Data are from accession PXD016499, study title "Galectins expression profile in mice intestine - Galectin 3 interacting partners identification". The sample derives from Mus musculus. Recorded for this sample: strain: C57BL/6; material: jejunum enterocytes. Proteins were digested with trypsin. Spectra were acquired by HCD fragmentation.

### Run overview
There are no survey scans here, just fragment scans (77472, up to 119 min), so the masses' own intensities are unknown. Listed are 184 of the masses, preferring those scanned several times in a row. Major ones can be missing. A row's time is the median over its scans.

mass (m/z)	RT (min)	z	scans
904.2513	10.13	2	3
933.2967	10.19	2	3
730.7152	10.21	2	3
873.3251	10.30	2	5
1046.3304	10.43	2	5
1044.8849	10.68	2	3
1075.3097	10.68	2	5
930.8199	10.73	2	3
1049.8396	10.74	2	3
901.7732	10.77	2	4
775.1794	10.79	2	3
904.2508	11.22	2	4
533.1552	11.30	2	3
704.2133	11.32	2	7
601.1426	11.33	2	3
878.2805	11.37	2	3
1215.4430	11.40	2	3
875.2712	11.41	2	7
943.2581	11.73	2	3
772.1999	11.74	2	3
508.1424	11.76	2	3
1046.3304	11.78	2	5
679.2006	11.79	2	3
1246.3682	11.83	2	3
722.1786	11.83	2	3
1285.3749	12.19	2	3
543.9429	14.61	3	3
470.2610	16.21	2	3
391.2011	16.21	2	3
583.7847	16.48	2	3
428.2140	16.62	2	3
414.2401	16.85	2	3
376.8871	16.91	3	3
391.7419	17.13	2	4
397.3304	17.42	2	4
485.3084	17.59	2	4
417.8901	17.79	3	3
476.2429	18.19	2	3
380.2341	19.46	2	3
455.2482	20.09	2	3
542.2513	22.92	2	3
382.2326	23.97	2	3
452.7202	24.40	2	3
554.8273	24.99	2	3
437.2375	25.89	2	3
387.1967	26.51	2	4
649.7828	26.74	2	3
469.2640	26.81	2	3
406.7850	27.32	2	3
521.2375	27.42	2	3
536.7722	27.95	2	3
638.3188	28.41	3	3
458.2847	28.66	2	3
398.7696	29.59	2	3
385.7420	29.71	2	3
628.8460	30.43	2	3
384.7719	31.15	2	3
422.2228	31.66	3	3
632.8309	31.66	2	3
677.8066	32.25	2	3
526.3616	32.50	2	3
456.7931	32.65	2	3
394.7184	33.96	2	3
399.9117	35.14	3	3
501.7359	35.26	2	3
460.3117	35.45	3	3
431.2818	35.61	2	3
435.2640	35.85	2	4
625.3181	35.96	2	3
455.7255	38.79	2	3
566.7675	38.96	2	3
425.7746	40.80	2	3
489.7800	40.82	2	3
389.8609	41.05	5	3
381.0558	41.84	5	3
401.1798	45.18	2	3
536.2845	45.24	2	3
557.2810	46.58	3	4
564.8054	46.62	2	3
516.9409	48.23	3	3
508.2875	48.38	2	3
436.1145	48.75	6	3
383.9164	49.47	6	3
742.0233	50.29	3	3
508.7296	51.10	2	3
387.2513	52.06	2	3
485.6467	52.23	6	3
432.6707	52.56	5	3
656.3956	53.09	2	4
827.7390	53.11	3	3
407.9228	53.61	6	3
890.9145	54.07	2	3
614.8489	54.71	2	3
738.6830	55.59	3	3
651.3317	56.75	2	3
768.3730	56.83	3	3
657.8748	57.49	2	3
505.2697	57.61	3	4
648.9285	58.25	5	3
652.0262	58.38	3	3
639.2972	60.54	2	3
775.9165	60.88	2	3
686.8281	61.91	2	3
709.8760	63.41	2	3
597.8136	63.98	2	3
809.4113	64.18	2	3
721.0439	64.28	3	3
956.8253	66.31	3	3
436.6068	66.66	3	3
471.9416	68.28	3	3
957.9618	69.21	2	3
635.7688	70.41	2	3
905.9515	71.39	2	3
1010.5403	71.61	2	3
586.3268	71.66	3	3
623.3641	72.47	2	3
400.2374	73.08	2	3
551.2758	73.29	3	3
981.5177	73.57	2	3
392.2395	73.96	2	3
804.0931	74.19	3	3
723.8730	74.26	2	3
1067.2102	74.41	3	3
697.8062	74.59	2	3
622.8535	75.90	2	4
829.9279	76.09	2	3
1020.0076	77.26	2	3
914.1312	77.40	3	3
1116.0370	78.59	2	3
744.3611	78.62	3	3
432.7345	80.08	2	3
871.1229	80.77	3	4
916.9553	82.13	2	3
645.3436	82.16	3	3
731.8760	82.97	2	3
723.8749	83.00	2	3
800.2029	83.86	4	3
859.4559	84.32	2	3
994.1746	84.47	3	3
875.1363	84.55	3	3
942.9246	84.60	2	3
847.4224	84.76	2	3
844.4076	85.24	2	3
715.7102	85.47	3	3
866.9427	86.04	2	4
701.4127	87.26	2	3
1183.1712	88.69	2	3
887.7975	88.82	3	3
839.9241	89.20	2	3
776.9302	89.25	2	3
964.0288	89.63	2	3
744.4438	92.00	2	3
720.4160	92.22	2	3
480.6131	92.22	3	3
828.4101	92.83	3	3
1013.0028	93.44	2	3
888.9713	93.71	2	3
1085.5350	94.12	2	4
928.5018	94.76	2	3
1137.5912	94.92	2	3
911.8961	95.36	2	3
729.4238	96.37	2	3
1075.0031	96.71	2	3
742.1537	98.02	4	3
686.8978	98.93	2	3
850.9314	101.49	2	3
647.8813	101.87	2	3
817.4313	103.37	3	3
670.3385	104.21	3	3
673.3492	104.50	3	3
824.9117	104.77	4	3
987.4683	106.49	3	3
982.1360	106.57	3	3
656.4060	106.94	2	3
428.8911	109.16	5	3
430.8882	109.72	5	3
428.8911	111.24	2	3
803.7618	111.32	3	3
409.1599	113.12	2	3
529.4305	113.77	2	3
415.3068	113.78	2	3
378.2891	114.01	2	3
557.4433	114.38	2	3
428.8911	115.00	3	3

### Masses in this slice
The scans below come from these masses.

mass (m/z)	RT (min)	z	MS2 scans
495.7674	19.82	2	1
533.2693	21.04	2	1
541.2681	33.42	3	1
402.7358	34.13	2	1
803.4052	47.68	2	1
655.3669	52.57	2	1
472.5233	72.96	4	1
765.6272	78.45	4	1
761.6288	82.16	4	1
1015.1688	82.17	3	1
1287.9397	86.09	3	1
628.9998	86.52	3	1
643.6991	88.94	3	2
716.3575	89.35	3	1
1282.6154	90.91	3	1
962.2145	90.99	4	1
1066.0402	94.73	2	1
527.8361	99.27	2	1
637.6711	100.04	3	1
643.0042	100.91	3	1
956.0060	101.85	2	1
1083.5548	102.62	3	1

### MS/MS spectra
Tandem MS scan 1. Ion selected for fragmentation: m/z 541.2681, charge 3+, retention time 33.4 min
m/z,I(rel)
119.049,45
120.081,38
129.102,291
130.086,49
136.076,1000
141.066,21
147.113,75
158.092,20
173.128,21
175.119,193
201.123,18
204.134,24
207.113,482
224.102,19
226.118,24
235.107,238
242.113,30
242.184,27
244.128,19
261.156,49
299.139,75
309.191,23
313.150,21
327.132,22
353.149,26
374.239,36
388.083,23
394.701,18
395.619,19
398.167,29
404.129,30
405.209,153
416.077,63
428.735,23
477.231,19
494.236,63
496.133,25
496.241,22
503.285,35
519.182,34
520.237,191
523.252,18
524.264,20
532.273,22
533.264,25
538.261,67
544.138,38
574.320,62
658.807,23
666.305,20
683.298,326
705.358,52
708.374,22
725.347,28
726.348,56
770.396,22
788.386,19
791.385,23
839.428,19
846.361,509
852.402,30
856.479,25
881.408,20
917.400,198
Top candidate: KLPSQSEM[Oxidation]MAEINK (confidence 0.90)
Peak identities: y1 +K 147.113 | y2 +N 261.156 | y3 +I 374.239 | y4 +E 503.285 | y5 +A 574.320 | y6 +M 705.358 | y7 +M[Oxidation] 852.402 | b2 +KL 242.184 | b7 770.396 | y1-18 129.102 | y1-17 130.086 | y2-17 244.128
Probable second peptide in the scan: YAYYDTER (2+), giving y1 175.119 | b2 235.107 | b3 398.167 | y3 405.209 | y4 520.237 | y5 683.298 | y6 846.361 | y7 917.400

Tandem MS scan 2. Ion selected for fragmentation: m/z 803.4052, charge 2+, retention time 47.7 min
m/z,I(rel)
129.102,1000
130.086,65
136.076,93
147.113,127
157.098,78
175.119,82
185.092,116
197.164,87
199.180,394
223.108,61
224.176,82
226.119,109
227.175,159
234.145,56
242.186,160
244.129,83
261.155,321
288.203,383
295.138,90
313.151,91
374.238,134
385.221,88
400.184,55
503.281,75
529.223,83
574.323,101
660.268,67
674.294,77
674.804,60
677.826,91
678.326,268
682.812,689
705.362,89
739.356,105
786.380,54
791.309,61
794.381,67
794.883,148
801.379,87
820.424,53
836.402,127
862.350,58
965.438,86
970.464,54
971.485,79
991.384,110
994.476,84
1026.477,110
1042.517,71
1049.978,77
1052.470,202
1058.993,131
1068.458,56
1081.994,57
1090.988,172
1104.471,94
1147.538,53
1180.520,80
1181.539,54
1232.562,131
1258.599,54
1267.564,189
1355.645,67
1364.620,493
Against scan 1, the neutral mass is about 15.99 Da lighter. The peaks in common include that scan's b2, y1, y2, y3, y4, y5 and y6. Moved by the same mass: scan 1's y7 to 836.402.
Top candidate: KLPSQSEMMAEINK (confidence 0.99)
Peak identities: y1 +K 147.113 | y2 +N 261.155 | y3 +I 374.238 | y4 +E 503.281 | y5 +A 574.323 | y6 +M 705.362 | y7 +M 836.402 | y8 +E 965.438 | y9 +S 1052.470 | y10 +Q 1180.520 | y11 +S 1267.564 | y12 +P 1364.620 | y12^2 682.812 | y13^2 +L 739.356 | b2 +KL 242.186 | b11 1232.562 | y1-18 129.102 | y1-17 130.086 | y2-17 244.129 | y12-17^2 674.294 | b2-18 224.176 | parent-17^2 794.883 | int PS-28 157.098 | int PS 185.092 | int PSQ-18 295.138 | int PSQ 313.151 | int PSQS 400.184 | int PSQSE 529.223 | int PSQSEM 660.268

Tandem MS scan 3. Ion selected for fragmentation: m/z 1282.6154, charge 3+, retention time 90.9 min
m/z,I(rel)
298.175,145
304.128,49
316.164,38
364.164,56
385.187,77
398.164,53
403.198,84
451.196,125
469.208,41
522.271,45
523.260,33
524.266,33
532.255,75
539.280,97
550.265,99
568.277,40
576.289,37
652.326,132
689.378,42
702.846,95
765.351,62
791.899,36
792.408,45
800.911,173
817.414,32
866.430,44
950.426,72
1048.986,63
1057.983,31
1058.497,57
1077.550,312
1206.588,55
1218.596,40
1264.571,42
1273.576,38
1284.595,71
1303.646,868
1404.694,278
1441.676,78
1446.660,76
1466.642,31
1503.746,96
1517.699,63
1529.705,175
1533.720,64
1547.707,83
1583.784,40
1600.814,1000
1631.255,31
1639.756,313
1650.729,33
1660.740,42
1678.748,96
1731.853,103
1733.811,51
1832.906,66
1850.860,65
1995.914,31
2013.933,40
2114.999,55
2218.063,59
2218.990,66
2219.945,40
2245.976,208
Top candidate: FSFSVPDGQPRPSDYGIYTMPVTPEPYQLC[Carbamidomethyl]AVAR (confidence 0.90)
Peak identities: y5 576.289 | y6 +L 689.378 | y9 +PYQ 1077.550 | y9^2 539.280 | y10 +E 1206.588 | y11 +P 1303.646 | y11^2 652.326 | y12 +T 1404.694 | y12^2 702.846 | y13 +V 1503.746 | y14 +P 1600.814 | y14^2 800.911 | y15 +M 1731.853 | y15^2 866.430 | y16 +T 1832.906 | y27^2 1533.720 | y29^2 +PD 1639.756 | b4 469.208 | b5 +V 568.277 | b11 1218.596 | b14 +PSD 1517.699 | b17 +YGI 1850.860 | b18 +Y 2013.933 | b19 +T 2114.999 | b19^2 1057.983 | y14-17 1583.784 | y14-18^2 791.899 | y14-17^2 792.408 | y29-17^2 1631.255 | b3-18 364.164 | b4-18 451.196 | b5-18 550.265 | b18-18 1995.914 | b19-18^2 1048.986 | int PVT 298.175 | int PDGQ 398.164

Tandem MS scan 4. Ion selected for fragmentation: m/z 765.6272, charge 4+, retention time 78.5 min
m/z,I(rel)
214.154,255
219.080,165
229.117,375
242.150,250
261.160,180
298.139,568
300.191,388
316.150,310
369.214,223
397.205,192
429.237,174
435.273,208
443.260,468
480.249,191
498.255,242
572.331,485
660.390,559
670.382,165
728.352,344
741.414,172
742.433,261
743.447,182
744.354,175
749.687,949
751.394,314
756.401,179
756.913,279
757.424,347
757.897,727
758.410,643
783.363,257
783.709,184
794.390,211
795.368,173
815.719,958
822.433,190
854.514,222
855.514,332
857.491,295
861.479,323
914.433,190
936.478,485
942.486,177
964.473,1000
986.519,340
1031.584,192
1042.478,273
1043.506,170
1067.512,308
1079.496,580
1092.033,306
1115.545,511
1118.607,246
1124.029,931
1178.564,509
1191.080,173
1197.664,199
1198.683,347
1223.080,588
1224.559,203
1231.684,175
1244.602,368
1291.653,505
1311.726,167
Top candidate: SLVESVPTPSM[Oxidation]NKESNVEEEVWHFLR (confidence 0.90)
Peak identities: y3 +FLR 435.273 | y4 +H 572.331 | y5 +W 758.410 | y6 +V 857.491 | y7 +E 986.519 | y9 +EE 1244.602 | y18^2 1124.029 | y18^3 749.687 | y19^3 +T 783.363 | y20^2 +P 1223.080 | y20^3 815.719 | b3 +SLV 300.191 | b4 +E 429.237 | y18-64^2 1092.033 | y20-64^2 1191.080 | b5-18 498.255 | int VES-18 298.139 | int VES 316.150

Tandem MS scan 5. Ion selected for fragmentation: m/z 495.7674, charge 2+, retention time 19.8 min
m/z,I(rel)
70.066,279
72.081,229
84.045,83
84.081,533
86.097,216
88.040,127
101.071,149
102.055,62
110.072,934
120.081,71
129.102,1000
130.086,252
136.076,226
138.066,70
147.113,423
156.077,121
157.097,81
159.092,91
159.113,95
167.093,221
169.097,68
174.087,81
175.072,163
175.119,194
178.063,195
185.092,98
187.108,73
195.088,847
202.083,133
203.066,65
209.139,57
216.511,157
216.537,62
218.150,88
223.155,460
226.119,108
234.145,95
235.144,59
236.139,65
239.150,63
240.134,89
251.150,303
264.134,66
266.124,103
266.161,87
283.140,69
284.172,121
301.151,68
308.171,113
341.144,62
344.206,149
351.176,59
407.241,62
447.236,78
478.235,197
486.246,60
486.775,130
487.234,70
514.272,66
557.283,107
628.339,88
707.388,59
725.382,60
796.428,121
Top candidate: GHIVHNWK (confidence 0.95)
Peak identities: y1 +K 147.113 | y3 +NW 447.236 | b2 +GH 195.088 | b3 +I 308.171 | b4 +V 407.241 | y1-18 129.102 | y1-17 130.086 | a2 167.093 | int VHN 351.176 | Imm-V 72.081 | Imm-K-17 84.081 | Imm-L/I 86.097 | Imm-H 110.072 | Imm-W 159.092

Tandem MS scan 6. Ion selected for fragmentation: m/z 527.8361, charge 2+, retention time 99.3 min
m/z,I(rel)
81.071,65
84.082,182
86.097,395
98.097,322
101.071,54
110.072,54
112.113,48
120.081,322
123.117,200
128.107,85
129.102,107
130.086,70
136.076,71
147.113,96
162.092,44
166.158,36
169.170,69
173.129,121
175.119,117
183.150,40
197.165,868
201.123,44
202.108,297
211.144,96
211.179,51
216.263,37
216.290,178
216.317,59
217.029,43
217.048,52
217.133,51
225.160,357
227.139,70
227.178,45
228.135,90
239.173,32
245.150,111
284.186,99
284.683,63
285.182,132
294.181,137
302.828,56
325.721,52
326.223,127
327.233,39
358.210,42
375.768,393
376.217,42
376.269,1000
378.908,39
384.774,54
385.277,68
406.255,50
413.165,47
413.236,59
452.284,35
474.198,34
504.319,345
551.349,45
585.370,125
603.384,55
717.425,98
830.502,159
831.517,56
Top candidate: [Delta:H(2)C(2)]-VVINVPIFK (confidence 0.80)
Peak identities: y1 +K 147.113 | y2 +F 294.181 | y4 +PI 504.319 | y5 +V 603.384 | y6 +N 717.425 | y7 +I 830.502 | b2 +[Delta:H(2)C(2)]-VV 225.160 | b4 +IN 452.284 | b5 +V 551.349 | y1-18 129.102 | y1-17 130.086 | a1 98.097 | a2 197.165 | int PIF 358.210 | Imm-K-17 84.082 | Imm-L/I 86.097 | Imm-F 120.081

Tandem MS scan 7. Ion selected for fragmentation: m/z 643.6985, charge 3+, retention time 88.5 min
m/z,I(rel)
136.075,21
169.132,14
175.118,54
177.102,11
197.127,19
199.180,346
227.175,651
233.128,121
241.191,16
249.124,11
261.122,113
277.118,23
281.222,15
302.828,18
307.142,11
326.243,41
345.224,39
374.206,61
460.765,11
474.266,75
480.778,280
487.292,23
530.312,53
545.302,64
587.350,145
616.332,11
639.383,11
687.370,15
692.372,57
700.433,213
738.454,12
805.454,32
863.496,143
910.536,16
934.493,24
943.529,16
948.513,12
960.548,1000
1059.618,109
Top candidate: no confident match

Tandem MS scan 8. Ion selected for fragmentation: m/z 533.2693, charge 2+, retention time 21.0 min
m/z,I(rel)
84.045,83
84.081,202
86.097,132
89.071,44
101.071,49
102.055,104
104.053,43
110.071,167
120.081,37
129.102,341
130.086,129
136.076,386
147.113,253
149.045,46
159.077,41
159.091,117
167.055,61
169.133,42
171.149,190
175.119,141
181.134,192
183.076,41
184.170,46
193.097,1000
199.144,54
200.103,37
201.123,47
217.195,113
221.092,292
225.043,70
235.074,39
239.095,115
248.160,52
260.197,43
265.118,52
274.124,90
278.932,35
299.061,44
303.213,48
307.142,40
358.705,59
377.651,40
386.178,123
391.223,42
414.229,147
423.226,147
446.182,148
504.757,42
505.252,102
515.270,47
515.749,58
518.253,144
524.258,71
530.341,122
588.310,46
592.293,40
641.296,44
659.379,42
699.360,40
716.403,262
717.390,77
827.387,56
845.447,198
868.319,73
Top candidate: GYEGENLRK (confidence 0.99)
Peak identities: y1 +K 147.113 | y2 +R 303.213 | y4 +NL 530.341 | y5 +E 659.379 | y6 +G 716.403 | y6^2 358.705 | y7 +E 845.447 | y7^2 423.226 | y8^2 +Y 504.757 | b2 +GY 221.092 | y1-18 129.102 | y1-17 130.086 | a2 193.097 | parent-18^2 524.258 | Imm-E-18 84.045 | Imm-K-17 84.081 | Imm-L/I 86.097 | Imm-E 102.055 | Imm-Y 136.076

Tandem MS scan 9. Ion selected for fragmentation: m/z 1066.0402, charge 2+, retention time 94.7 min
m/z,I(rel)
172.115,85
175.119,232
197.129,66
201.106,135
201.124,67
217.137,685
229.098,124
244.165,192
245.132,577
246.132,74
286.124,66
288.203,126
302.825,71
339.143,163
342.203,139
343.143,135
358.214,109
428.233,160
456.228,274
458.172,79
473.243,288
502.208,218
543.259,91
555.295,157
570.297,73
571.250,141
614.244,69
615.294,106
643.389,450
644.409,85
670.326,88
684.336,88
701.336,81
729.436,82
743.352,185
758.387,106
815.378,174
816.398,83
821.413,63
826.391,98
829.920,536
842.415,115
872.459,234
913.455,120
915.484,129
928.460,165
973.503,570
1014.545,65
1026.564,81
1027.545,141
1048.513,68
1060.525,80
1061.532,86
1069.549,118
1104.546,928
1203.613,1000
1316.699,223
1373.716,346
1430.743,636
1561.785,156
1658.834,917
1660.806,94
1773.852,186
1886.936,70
Top candidate: MLLDPMGGIVMTNDGNAILR (confidence 0.99)
Peak identities: y1 +R 175.119 | y2 +L 288.203 | y6 643.389 | y8 +ND 872.459 | y9 +T 973.503 | y10 +M 1104.546 | y11 +V 1203.613 | y12 +I 1316.699 | y13 +G 1373.716 | y14 +G 1430.743 | y15 +M 1561.785 | y16 +P 1658.834 | y16^2 829.920 | y17 +D 1773.852 | y18 +L 1886.936 | b2 +ML 245.132 | b3 +L 358.214 | b4 +D 473.243 | b5 +P 570.297 | b6 +M 701.336 | b8 +GG 815.378 | b9 +I 928.460 | y16-17^2 821.413 | a2 217.137 | int PM-28 201.106 | int PM 229.098 | int PMG 286.124 | int LLD 342.203 | int PMGG 343.143 | int PMGGI 456.228 | int PMGGIV 555.295

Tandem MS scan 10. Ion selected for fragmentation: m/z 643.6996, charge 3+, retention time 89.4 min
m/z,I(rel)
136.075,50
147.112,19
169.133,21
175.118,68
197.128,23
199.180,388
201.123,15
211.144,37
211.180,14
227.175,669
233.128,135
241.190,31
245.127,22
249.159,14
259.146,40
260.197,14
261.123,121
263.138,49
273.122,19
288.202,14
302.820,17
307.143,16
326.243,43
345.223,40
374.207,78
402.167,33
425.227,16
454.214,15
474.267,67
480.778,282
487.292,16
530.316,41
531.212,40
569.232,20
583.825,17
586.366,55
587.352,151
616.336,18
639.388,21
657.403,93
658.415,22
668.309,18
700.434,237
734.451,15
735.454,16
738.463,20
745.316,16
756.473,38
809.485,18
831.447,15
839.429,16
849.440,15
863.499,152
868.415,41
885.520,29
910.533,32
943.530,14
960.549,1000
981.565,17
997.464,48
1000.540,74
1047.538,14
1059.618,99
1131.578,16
Top candidate: no peptide assigned

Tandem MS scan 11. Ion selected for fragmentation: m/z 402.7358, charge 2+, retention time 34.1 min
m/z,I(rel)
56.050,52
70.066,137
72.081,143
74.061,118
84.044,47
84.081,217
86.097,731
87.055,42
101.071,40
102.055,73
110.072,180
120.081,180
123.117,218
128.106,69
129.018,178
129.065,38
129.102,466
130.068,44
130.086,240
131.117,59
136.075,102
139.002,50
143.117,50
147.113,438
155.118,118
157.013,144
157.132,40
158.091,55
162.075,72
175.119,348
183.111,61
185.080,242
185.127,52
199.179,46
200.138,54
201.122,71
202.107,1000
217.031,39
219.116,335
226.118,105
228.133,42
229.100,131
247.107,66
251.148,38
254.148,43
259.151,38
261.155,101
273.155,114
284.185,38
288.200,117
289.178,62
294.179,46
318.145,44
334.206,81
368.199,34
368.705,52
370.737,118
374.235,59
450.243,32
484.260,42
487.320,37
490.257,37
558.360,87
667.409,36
Top candidate: M[Oxidation]VALLNK (confidence 0.99)
Peak identities: y1 +K 147.113 | y2 +N 261.155 | y3 +L 374.235 | y4 +L 487.320 | y5 +A 558.360 | b2 +M[Oxidation]V 247.107 | b3 +A 318.145 | y1-18 129.102 | y1-17 130.086 | b2-64 183.111 | b2-18 229.100 | b3-64 254.148 | a2 219.116 | Imm-V 72.081 | Imm-K-17 84.081 | Imm-L/I 86.097 | Imm-N 87.055

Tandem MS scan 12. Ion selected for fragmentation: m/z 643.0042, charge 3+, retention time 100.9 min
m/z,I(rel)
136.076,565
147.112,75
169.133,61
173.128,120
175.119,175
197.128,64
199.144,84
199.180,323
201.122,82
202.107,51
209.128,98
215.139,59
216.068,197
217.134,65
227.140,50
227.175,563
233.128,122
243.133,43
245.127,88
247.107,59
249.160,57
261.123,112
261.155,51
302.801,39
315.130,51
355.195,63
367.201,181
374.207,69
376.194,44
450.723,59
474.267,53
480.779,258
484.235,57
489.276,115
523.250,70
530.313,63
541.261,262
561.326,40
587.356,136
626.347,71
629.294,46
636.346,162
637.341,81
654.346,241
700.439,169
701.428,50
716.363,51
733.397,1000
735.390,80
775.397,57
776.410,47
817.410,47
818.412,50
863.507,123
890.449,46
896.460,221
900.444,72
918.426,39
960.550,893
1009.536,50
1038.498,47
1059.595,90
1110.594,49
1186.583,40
Top candidate: [Acetyl]-LAQEGIYTLYPFINSR (confidence 0.85)
Peak identities: y1 +R 175.119 | y3 +NS 376.194 | y4 +I 489.276 | y5 +F 636.346 | y6 +P 733.397 | y6^2 367.201 | y7 +Y 896.460 | y8 +L 1009.536 | y9 +T 1110.594 | y10^2 +Y 637.341 | b2 +[Acetyl]-LA 227.140 | b3 +Q 355.195 | b4 +E 484.235 | b5 +G 541.261 | b6 +I 654.346 | b7 +Y 817.410 | y2-17 245.127 | y6-17 716.363 | b2-18 209.128 | b5-18 523.250 | b8-18 900.444 | a2 199.144 | a6 626.347 | int TL-18 197.128 | int TL 215.139 | int YP-28 233.128 | int YP 261.123 | int QEG 315.130 | int LYP 374.207 | Imm-Y 136.076

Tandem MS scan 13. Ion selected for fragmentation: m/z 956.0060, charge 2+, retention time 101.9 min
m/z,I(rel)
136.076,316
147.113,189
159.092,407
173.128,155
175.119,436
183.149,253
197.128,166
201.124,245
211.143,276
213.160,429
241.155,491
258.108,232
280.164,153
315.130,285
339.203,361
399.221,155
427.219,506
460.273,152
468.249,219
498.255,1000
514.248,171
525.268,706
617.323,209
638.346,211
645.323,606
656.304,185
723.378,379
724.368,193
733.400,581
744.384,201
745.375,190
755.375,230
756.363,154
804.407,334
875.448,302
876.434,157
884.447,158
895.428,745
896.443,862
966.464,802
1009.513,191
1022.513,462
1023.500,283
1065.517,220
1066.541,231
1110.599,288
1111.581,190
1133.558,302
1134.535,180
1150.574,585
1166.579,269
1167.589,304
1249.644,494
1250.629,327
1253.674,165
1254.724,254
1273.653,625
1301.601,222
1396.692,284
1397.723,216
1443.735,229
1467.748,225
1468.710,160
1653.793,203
Relative to scan 12, the neutral mass is about 15.99 Da lighter. The peaks in common include that scan's y1, y6 and y9. Moved by the same mass: that scan's b2 to 211.143, b3 to 339.203, b4 to 468.249, b5 to 525.268, b6 to 638.346.
Top candidate: [Delta:H(2)C(2)]-LAQEGIYTLYPFINSR (confidence 0.90)
Peak identities: y1 +R 175.119 | y6 733.400 | y9 +TLY 1110.599 | y10 +Y 1273.653 | y12 +GI 1443.735 | b2 +[Delta:H(2)C(2)]-LA 211.143 | b3 +Q 339.203 | b4 +E 468.249 | b5 +G 525.268 | b6 +I 638.346 | b8-18 884.447 | a2 183.149 | int QEG 315.130 | Imm-Y 136.076

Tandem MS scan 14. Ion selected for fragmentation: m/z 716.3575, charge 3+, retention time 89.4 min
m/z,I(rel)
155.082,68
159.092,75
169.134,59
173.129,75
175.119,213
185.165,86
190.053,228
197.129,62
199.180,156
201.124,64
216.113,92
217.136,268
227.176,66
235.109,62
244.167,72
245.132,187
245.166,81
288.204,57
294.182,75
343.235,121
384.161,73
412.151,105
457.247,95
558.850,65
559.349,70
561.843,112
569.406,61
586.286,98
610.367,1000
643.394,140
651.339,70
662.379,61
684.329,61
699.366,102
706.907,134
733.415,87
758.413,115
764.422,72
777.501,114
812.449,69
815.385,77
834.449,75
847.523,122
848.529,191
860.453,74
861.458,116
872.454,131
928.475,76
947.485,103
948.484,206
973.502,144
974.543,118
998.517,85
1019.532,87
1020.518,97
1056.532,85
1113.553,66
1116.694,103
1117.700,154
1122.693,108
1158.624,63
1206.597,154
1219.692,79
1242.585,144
Compared with scan 9, this peptide measures about 15.98 Da heavier. The peaks in common include scan 9's b2, b8, b9, y1, y2, y6, y8 and y9.
Top candidate: MLLDPMGGIVM[Oxidation]TNDGNAILR (confidence 0.90)
Peak identities: y1 +R 175.119 | y2 +L 288.204 | y6 643.394 | y7 +D 758.413 | y8 +N 872.454 | y9 +T 973.502 | b2 +ML 245.132 | b8 815.385 | b9 +I 928.475 | a2 217.136

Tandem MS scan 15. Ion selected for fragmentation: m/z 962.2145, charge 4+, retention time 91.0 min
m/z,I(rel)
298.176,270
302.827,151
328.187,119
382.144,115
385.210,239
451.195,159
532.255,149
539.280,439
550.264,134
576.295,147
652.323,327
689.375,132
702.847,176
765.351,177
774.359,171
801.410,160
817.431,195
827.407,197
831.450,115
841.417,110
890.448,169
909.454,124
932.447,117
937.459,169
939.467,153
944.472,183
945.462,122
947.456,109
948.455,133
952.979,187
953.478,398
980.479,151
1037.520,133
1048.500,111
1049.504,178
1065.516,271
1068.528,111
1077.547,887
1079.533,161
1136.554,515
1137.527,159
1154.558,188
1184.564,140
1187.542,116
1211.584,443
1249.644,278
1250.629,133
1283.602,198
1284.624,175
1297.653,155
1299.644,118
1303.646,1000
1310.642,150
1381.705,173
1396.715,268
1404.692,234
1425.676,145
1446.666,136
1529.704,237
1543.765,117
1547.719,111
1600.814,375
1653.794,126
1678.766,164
The same neutral mass as scan 3, in a different charge state and at about the same time. Recurring here: that scan's y6, y9, y9^2, y11, y11^2, y12, y12^2 and y14.
Top candidate: FSFSVPDGQPRPSDYGIYTMPVTPEPYQLC[Carbamidomethyl]AVAR (confidence 0.60)
Peak identities: y5 576.295 | y6 +L 689.375 | y7 +Q 817.431 | y9 +PY 1077.547 | y9^2 539.280 | y11 +PE 1303.646 | y11^2 652.323 | y12 +T 1404.692 | y12^2 702.847 | y14 +PV 1600.814 | b4-18 451.195 | b5-18 550.264 | int PVT 298.176
Probable second peptide in the scan: SM[Oxidation]FFFLAQTEQGDIFK (2+), giving b3 382.144 | y8 937.459 | y9 1065.516 | y10 1136.554 | y11 1249.644 | y12 1396.715

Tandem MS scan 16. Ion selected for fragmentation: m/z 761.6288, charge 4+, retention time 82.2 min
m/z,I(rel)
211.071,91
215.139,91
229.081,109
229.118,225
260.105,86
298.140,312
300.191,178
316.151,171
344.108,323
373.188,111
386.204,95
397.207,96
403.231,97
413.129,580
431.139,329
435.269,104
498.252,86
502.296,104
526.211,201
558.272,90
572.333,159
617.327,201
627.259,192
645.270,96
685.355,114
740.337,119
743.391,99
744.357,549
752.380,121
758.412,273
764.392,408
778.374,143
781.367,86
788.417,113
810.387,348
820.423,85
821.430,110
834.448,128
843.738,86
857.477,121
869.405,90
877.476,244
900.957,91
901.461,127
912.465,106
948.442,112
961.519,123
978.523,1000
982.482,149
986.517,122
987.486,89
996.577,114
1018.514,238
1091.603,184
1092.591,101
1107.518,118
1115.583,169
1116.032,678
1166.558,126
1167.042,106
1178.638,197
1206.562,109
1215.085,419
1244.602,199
Relative to scan 4, this peptide measures about 15.99 Da lighter. The peaks in common include scan 4's b3, y3, y4, y5, y6, y7 and y9. Shifted by that mass, divided by the ion's charge: scan 4's y18^2 to 1116.032, y18^3 to 744.357, y20^2 to 1215.085, y20^3 to 810.387.
Top candidate: SLVESVPTPSMNKESNVEEEVWHFLR (confidence 0.99)
Peak identities: y3 +FLR 435.269 | y4 +H 572.333 | y5 +W 758.412 | y6 +V 857.477 | y7 +E 986.517 | y8 +E 1115.583 | y9 +E 1244.602 | y14^2 901.461 | y18^2 1116.032 | y18^3 744.357 | y19^2 +T 1166.558 | y20^2 +P 1215.085 | y20^3 810.387 | y24^3 948.442 | b3 +SLV 300.191 | y18-17^2 1107.518 | y20-17^2 1206.562 | b5-18 498.252 | int VES-18 298.140 | int VES 316.151 | int PSMNK 558.272

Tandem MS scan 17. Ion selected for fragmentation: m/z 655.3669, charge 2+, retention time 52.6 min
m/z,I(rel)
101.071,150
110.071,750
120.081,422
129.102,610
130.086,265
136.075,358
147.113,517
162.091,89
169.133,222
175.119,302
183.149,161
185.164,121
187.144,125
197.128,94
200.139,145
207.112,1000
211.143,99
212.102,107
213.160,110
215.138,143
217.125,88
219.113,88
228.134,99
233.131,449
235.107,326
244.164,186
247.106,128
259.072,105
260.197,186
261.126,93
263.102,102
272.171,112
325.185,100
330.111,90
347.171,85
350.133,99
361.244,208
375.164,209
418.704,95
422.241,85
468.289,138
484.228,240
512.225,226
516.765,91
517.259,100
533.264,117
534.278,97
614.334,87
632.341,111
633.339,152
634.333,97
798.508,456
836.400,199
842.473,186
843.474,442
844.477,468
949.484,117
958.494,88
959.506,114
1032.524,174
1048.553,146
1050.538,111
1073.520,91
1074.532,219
Top candidate: [Delta:H(2)C(2)]-YGQHPNIITLK (confidence 0.80)
Peak identities: y1 +K 147.113 | y2 +L 260.197 | y3 +T 361.244 | y7 798.508 | y8^2 +H 468.289 | b2 +[Delta:H(2)C(2)]-YG 247.106 | b3 +Q 375.164 | b4 +H 512.225 | b7 +PNI 836.400 | b7^2 418.704 | b8 +I 949.484 | b9 +T 1050.538 | y1-18 129.102 | y1-17 130.086 | b9-18 1032.524 | b9-18^2 516.765 | b9-17^2 517.259 | a1 162.091 | a2 219.113 | a3 347.171 | a4 484.228 | int PNI 325.185 | Imm-Q 101.071 | Imm-H 110.071 | Imm-Y 136.075

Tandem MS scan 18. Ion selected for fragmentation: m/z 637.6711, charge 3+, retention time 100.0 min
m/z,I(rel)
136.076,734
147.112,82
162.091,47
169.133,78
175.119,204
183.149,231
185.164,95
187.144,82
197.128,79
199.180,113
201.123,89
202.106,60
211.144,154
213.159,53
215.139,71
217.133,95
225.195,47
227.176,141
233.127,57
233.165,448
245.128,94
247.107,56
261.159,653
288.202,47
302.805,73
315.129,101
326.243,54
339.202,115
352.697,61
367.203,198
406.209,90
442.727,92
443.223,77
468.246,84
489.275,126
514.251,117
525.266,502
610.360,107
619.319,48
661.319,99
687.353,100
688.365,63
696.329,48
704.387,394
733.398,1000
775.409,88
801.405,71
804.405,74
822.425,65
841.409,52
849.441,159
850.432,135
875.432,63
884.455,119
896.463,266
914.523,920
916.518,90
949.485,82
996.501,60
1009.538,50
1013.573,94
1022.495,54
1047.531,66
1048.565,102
The same neutral mass as scan 13, at another charge, but 2 min earlier. The peaks in common include that scan's b2, b3, b4, b5, y1 and y6.
Top candidate: [Delta:H(2)C(2)]-LAQEGIYTLYPFINSR (confidence 0.90)
Peak identities: y1 +R 175.119 | y4 +INS 489.275 | y6 +PF 733.398 | y6^2 367.203 | y7 +Y 896.463 | y8 +L 1009.538 | b2 +[Delta:H(2)C(2)]-LA 211.144 | b3 +Q 339.202 | b4 +E 468.246 | b5 +G 525.266 | b7 +IY 801.405 | y2-17 245.128 | y5-17 619.319 | b8-18 884.455 | a2 183.149 | int TL-28 187.144 | int TL-18 197.128 | int TL 215.139 | int FI-28 233.165 | int FI 261.159 | int QEG 315.129 | Imm-Y 136.076

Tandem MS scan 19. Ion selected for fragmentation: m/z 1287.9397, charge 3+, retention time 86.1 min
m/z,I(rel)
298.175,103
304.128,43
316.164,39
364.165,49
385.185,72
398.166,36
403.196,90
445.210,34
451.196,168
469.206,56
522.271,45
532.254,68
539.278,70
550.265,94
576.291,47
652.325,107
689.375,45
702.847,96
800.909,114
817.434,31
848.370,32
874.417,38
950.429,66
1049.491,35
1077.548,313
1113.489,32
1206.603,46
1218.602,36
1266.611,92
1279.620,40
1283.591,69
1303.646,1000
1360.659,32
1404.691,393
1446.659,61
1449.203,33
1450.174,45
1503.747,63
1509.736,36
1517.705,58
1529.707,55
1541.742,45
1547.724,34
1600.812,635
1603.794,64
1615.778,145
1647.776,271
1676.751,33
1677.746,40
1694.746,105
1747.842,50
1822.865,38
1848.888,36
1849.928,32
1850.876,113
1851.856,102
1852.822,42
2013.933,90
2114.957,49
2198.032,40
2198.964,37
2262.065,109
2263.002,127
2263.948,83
Against scan 3, the neutral mass is about 15.97 Da heavier. Recurring here: that scan's y10, y11, y11^2, y12, y12^2, y13, y14 and y14^2. Shifted by that mass, divided by the ion's charge: that scan's y15 to 1747.842, y15^2 to 874.417, y16 to 1848.888, y29^2 to 1647.776.
Top candidate: FSFSVPDGQPRPSDYGIYTM[Oxidation]PVTPEPYQLC[Carbamidomethyl]AVAR (confidence 0.90)
Peak identities: y5 576.291 | y6 +L 689.375 | y7 +Q 817.434 | y9 +PY 1077.548 | y9^2 539.278 | y10 +E 1206.603 | y11 +P 1303.646 | y11^2 652.325 | y12 +T 1404.691 | y12^2 702.847 | y13 +V 1503.747 | y14 +P 1600.812 | y14^2 800.909 | y15 +M[Oxidation] 1747.842 | y15^2 874.417 | y16 +T 1848.888 | y25^2 1449.203 | y27^2 +GQ 1541.742 | y29^2 +PD 1647.776 | b4 469.206 | b11 1218.602 | b14 +PSD 1517.705 | b17 +YGI 1850.876 | b18 +Y 2013.933 | b19 +T 2114.957 | y27-64^2 1509.736 | y29-64^2 1615.778 | b3-18 364.165 | b4-18 451.196 | b5-18 550.265 | b19-17^2 1049.491 | a17 1822.865 | parent-64^3 1266.611 | int PVT 298.175 | int PDGQ 398.166 | int TM[Oxidation]PV 445.210

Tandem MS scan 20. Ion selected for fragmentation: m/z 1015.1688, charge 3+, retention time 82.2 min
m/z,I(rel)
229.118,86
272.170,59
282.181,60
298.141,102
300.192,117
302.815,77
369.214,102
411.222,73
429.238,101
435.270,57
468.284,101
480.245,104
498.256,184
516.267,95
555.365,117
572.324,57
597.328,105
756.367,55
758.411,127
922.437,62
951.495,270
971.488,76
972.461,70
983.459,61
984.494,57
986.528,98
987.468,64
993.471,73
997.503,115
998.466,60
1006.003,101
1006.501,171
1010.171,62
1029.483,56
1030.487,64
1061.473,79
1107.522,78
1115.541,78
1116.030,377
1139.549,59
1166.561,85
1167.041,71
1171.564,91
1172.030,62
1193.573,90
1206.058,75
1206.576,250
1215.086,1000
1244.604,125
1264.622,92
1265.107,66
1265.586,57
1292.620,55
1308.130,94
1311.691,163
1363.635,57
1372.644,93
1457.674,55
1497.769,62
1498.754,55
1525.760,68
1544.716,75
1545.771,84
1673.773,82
Same neutral mass as scan 16, at another charge and at about the same time. Shared peaks include that scan's y3, y4, y5, y7, y9, y18^2, y19^2 and y20^2.
Top candidate: SLVESVPTPSMNKESNVEEEVWHFLR (confidence 0.99)
Peak identities: y3 +FLR 435.270 | y4 +H 572.324 | y5 +W 758.411 | y7 +EV 986.528 | y9 +EE 1244.604 | y13 1673.773 | y18^2 1116.030 | y19^2 +T 1166.561 | y20^2 +P 1215.086 | y21^2 +V 1264.622 | y22^2 +S 1308.130 | y23^2 +E 1372.644 | b3 +SLV 300.192 | b4 +E 429.238 | b5 +S 516.267 | b10 997.503 | b19^2 1029.483 | y18-17^2 1107.522 | y20-18^2 1206.058 | y20-17^2 1206.576 | y23-18^2 1363.635 | b3-18 282.181 | b4-18 411.222 | b5-18 498.256 | b6-18 597.328 | int VE 229.118

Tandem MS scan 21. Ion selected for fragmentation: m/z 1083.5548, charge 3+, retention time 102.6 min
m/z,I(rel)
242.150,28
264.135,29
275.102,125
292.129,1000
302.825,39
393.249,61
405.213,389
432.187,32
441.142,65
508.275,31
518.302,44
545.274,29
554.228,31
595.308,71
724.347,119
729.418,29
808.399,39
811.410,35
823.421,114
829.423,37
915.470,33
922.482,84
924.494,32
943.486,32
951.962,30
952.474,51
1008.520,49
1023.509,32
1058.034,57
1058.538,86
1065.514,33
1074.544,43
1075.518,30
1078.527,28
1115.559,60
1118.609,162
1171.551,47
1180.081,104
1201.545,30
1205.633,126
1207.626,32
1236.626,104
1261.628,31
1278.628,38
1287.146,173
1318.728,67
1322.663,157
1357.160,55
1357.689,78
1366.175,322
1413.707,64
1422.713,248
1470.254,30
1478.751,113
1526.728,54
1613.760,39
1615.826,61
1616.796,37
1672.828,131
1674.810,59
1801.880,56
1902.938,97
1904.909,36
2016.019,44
Top candidate: YQILSATLEDVLTEGHC[Carbamidomethyl]LSPVVVESDFVK (confidence 0.99)
Peak identities: y3 +FVK 393.249 | y4 +D 508.275 | y5 +S 595.308 | y6 +E 724.347 | y7 +V 823.421 | y8 +V 922.482 | y10 +PV 1118.609 | y11 +S 1205.633 | y12 +L 1318.728 | y13 +C[Carbamidomethyl] 1478.751 | y14 +H 1615.826 | y14^2 808.399 | y15 +G 1672.828 | y16 +E 1801.880 | y17 +T 1902.938 | y17^2 951.962 | y18 +L 2016.019 | y18^2 1008.520 | y19^2 +V 1058.034 | y20^2 +D 1115.559 | y21^2 +E 1180.081 | y22^2 +L 1236.626 | y23^2 +T 1287.146 | y24^2 +A 1322.663 | y25^2 +S 1366.175 | y26^2 +L 1422.713 | b2 +YQ 292.129 | b3 +I 405.213 | b4 +L 518.302 | y21-17^2 1171.551 | y23-17^2 1278.628 | y25-18^2 1357.160 | y25-17^2 1357.689 | y26-18^2 1413.707 | y27-18^2 1470.254 | b2-17 275.102 | b15-17 1616.796 | a2 264.135 | int QI 242.150 | y19^2 M+1 1058.538

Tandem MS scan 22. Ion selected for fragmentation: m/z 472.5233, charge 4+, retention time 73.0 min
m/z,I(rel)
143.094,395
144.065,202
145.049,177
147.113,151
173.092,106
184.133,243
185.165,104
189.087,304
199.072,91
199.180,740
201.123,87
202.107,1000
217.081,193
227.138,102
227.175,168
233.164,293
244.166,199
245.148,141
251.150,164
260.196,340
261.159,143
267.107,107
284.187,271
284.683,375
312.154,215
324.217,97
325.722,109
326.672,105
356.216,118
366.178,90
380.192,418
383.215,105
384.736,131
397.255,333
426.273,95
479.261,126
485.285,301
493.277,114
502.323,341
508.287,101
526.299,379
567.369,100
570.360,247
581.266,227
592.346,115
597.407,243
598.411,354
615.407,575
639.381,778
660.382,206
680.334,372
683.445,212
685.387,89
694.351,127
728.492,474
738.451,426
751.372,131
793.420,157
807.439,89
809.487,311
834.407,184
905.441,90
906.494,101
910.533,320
Top candidate: LIDLHTNVATAVLEHIK (confidence 0.99)
Peak identities: y1 +K 147.113 | y2 +I 260.196 | y3 +H 397.255 | y4 +E 526.299 | y5 +L 639.381 | y6 +V 738.451 | y7 +A 809.487 | y8 +T 910.533 | b2 +LI 227.175 | b5 +DLH 592.346 | b7 +TN 807.439 | y4-18 508.287 | a2 199.180 | int DLH 366.178 | int LEH 380.192 | int IDLH 479.261 | int LEHI 493.277

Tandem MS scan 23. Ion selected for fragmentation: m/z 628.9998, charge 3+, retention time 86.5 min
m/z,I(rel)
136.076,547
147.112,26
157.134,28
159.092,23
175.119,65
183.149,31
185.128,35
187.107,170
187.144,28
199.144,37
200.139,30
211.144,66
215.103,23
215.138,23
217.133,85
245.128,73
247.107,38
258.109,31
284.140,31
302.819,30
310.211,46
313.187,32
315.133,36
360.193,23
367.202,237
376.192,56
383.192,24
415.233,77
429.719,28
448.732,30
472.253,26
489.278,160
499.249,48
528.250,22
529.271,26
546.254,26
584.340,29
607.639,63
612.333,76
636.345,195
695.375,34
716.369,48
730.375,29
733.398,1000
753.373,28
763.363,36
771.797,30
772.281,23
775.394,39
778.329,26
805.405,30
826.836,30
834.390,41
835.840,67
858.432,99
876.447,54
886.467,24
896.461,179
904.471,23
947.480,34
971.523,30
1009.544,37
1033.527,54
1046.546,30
Relative to scan 18, the neutral mass is about 26.01 Da lighter. Shared peaks include scan 18's y1, y4, y6, y6^2, y7 and y8. Moved by the same mass: scan 18's b2 to 185.128, b3 to 313.187, b5 to 499.249, b7 to 775.394.
Top candidate: LAQEGIYTLYPFINSR (confidence 0.99)
Peak identities: y1 +R 175.119 | y3 +NS 376.192 | y4 +I 489.278 | y5 +F 636.345 | y6 +P 733.398 | y6^2 367.202 | y7 +Y 896.461 | y7^2 448.732 | y8 +L 1009.544 | b2 +LA 185.128 | b3 +Q 313.187 | b5 +EG 499.249 | b6 +I 612.333 | b7 +Y 775.394 | b8 +T 876.447 | y2-17 245.128 | y4-17 472.253 | y6-17 716.369 | b8-18 858.432 | b9-18 971.523 | a2 157.134 | a6 584.340 | int TL-28 187.144 | int TL 215.138 | int QE 258.109 | Imm-Y 136.076

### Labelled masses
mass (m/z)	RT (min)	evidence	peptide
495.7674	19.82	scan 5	GHIVHNWK
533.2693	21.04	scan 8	GYEGENLRK
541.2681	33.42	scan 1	KLPSQSEM[Oxidation]MAEINK
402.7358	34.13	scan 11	M[Oxidation]VALLNK
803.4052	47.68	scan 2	KLPSQSEMMAEINK
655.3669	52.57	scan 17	[Delta:H(2)C(2)]-YGQHPNIITLK (uncertain)
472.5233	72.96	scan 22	LIDLHTNVATAVLEHIK
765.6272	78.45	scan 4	SLVESVPTPSM[Oxidation]NKESNVEEEVWHFLR
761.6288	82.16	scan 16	SLVESVPTPSMNKESNVEEEVWHFLR
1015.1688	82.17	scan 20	SLVESVPTPSMNKESNVEEEVWHFLR
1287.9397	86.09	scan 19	FSFSVPDGQPRPSDYGIYTM[Oxidation]PVTPEPYQLC[Carbamidomethyl]AVAR
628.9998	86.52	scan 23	LAQEGIYTLYPFINSR
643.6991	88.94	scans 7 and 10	not assigned
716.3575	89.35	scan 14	MLLDPMGGIVM[Oxidation]TNDGNAILR
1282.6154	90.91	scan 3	FSFSVPDGQPRPSDYGIYTMPVTPEPYQLC[Carbamidomethyl]AVAR
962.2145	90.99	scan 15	FSFSVPDGQPRPSDYGIYTMPVTPEPYQLC[Carbamidomethyl]AVAR (uncertain)
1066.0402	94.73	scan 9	MLLDPMGGIVMTNDGNAILR
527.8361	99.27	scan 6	[Delta:H(2)C(2)]-VVINVPIFK (uncertain)
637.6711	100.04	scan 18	[Delta:H(2)C(2)]-LAQEGIYTLYPFINSR
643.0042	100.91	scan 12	[Acetyl]-LAQEGIYTLYPFINSR
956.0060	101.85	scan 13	[Delta:H(2)C(2)]-LAQEGIYTLYPFINSR
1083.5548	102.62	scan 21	YQILSATLEDVLTEGHC[Carbamidomethyl]LSPVVVESDFVK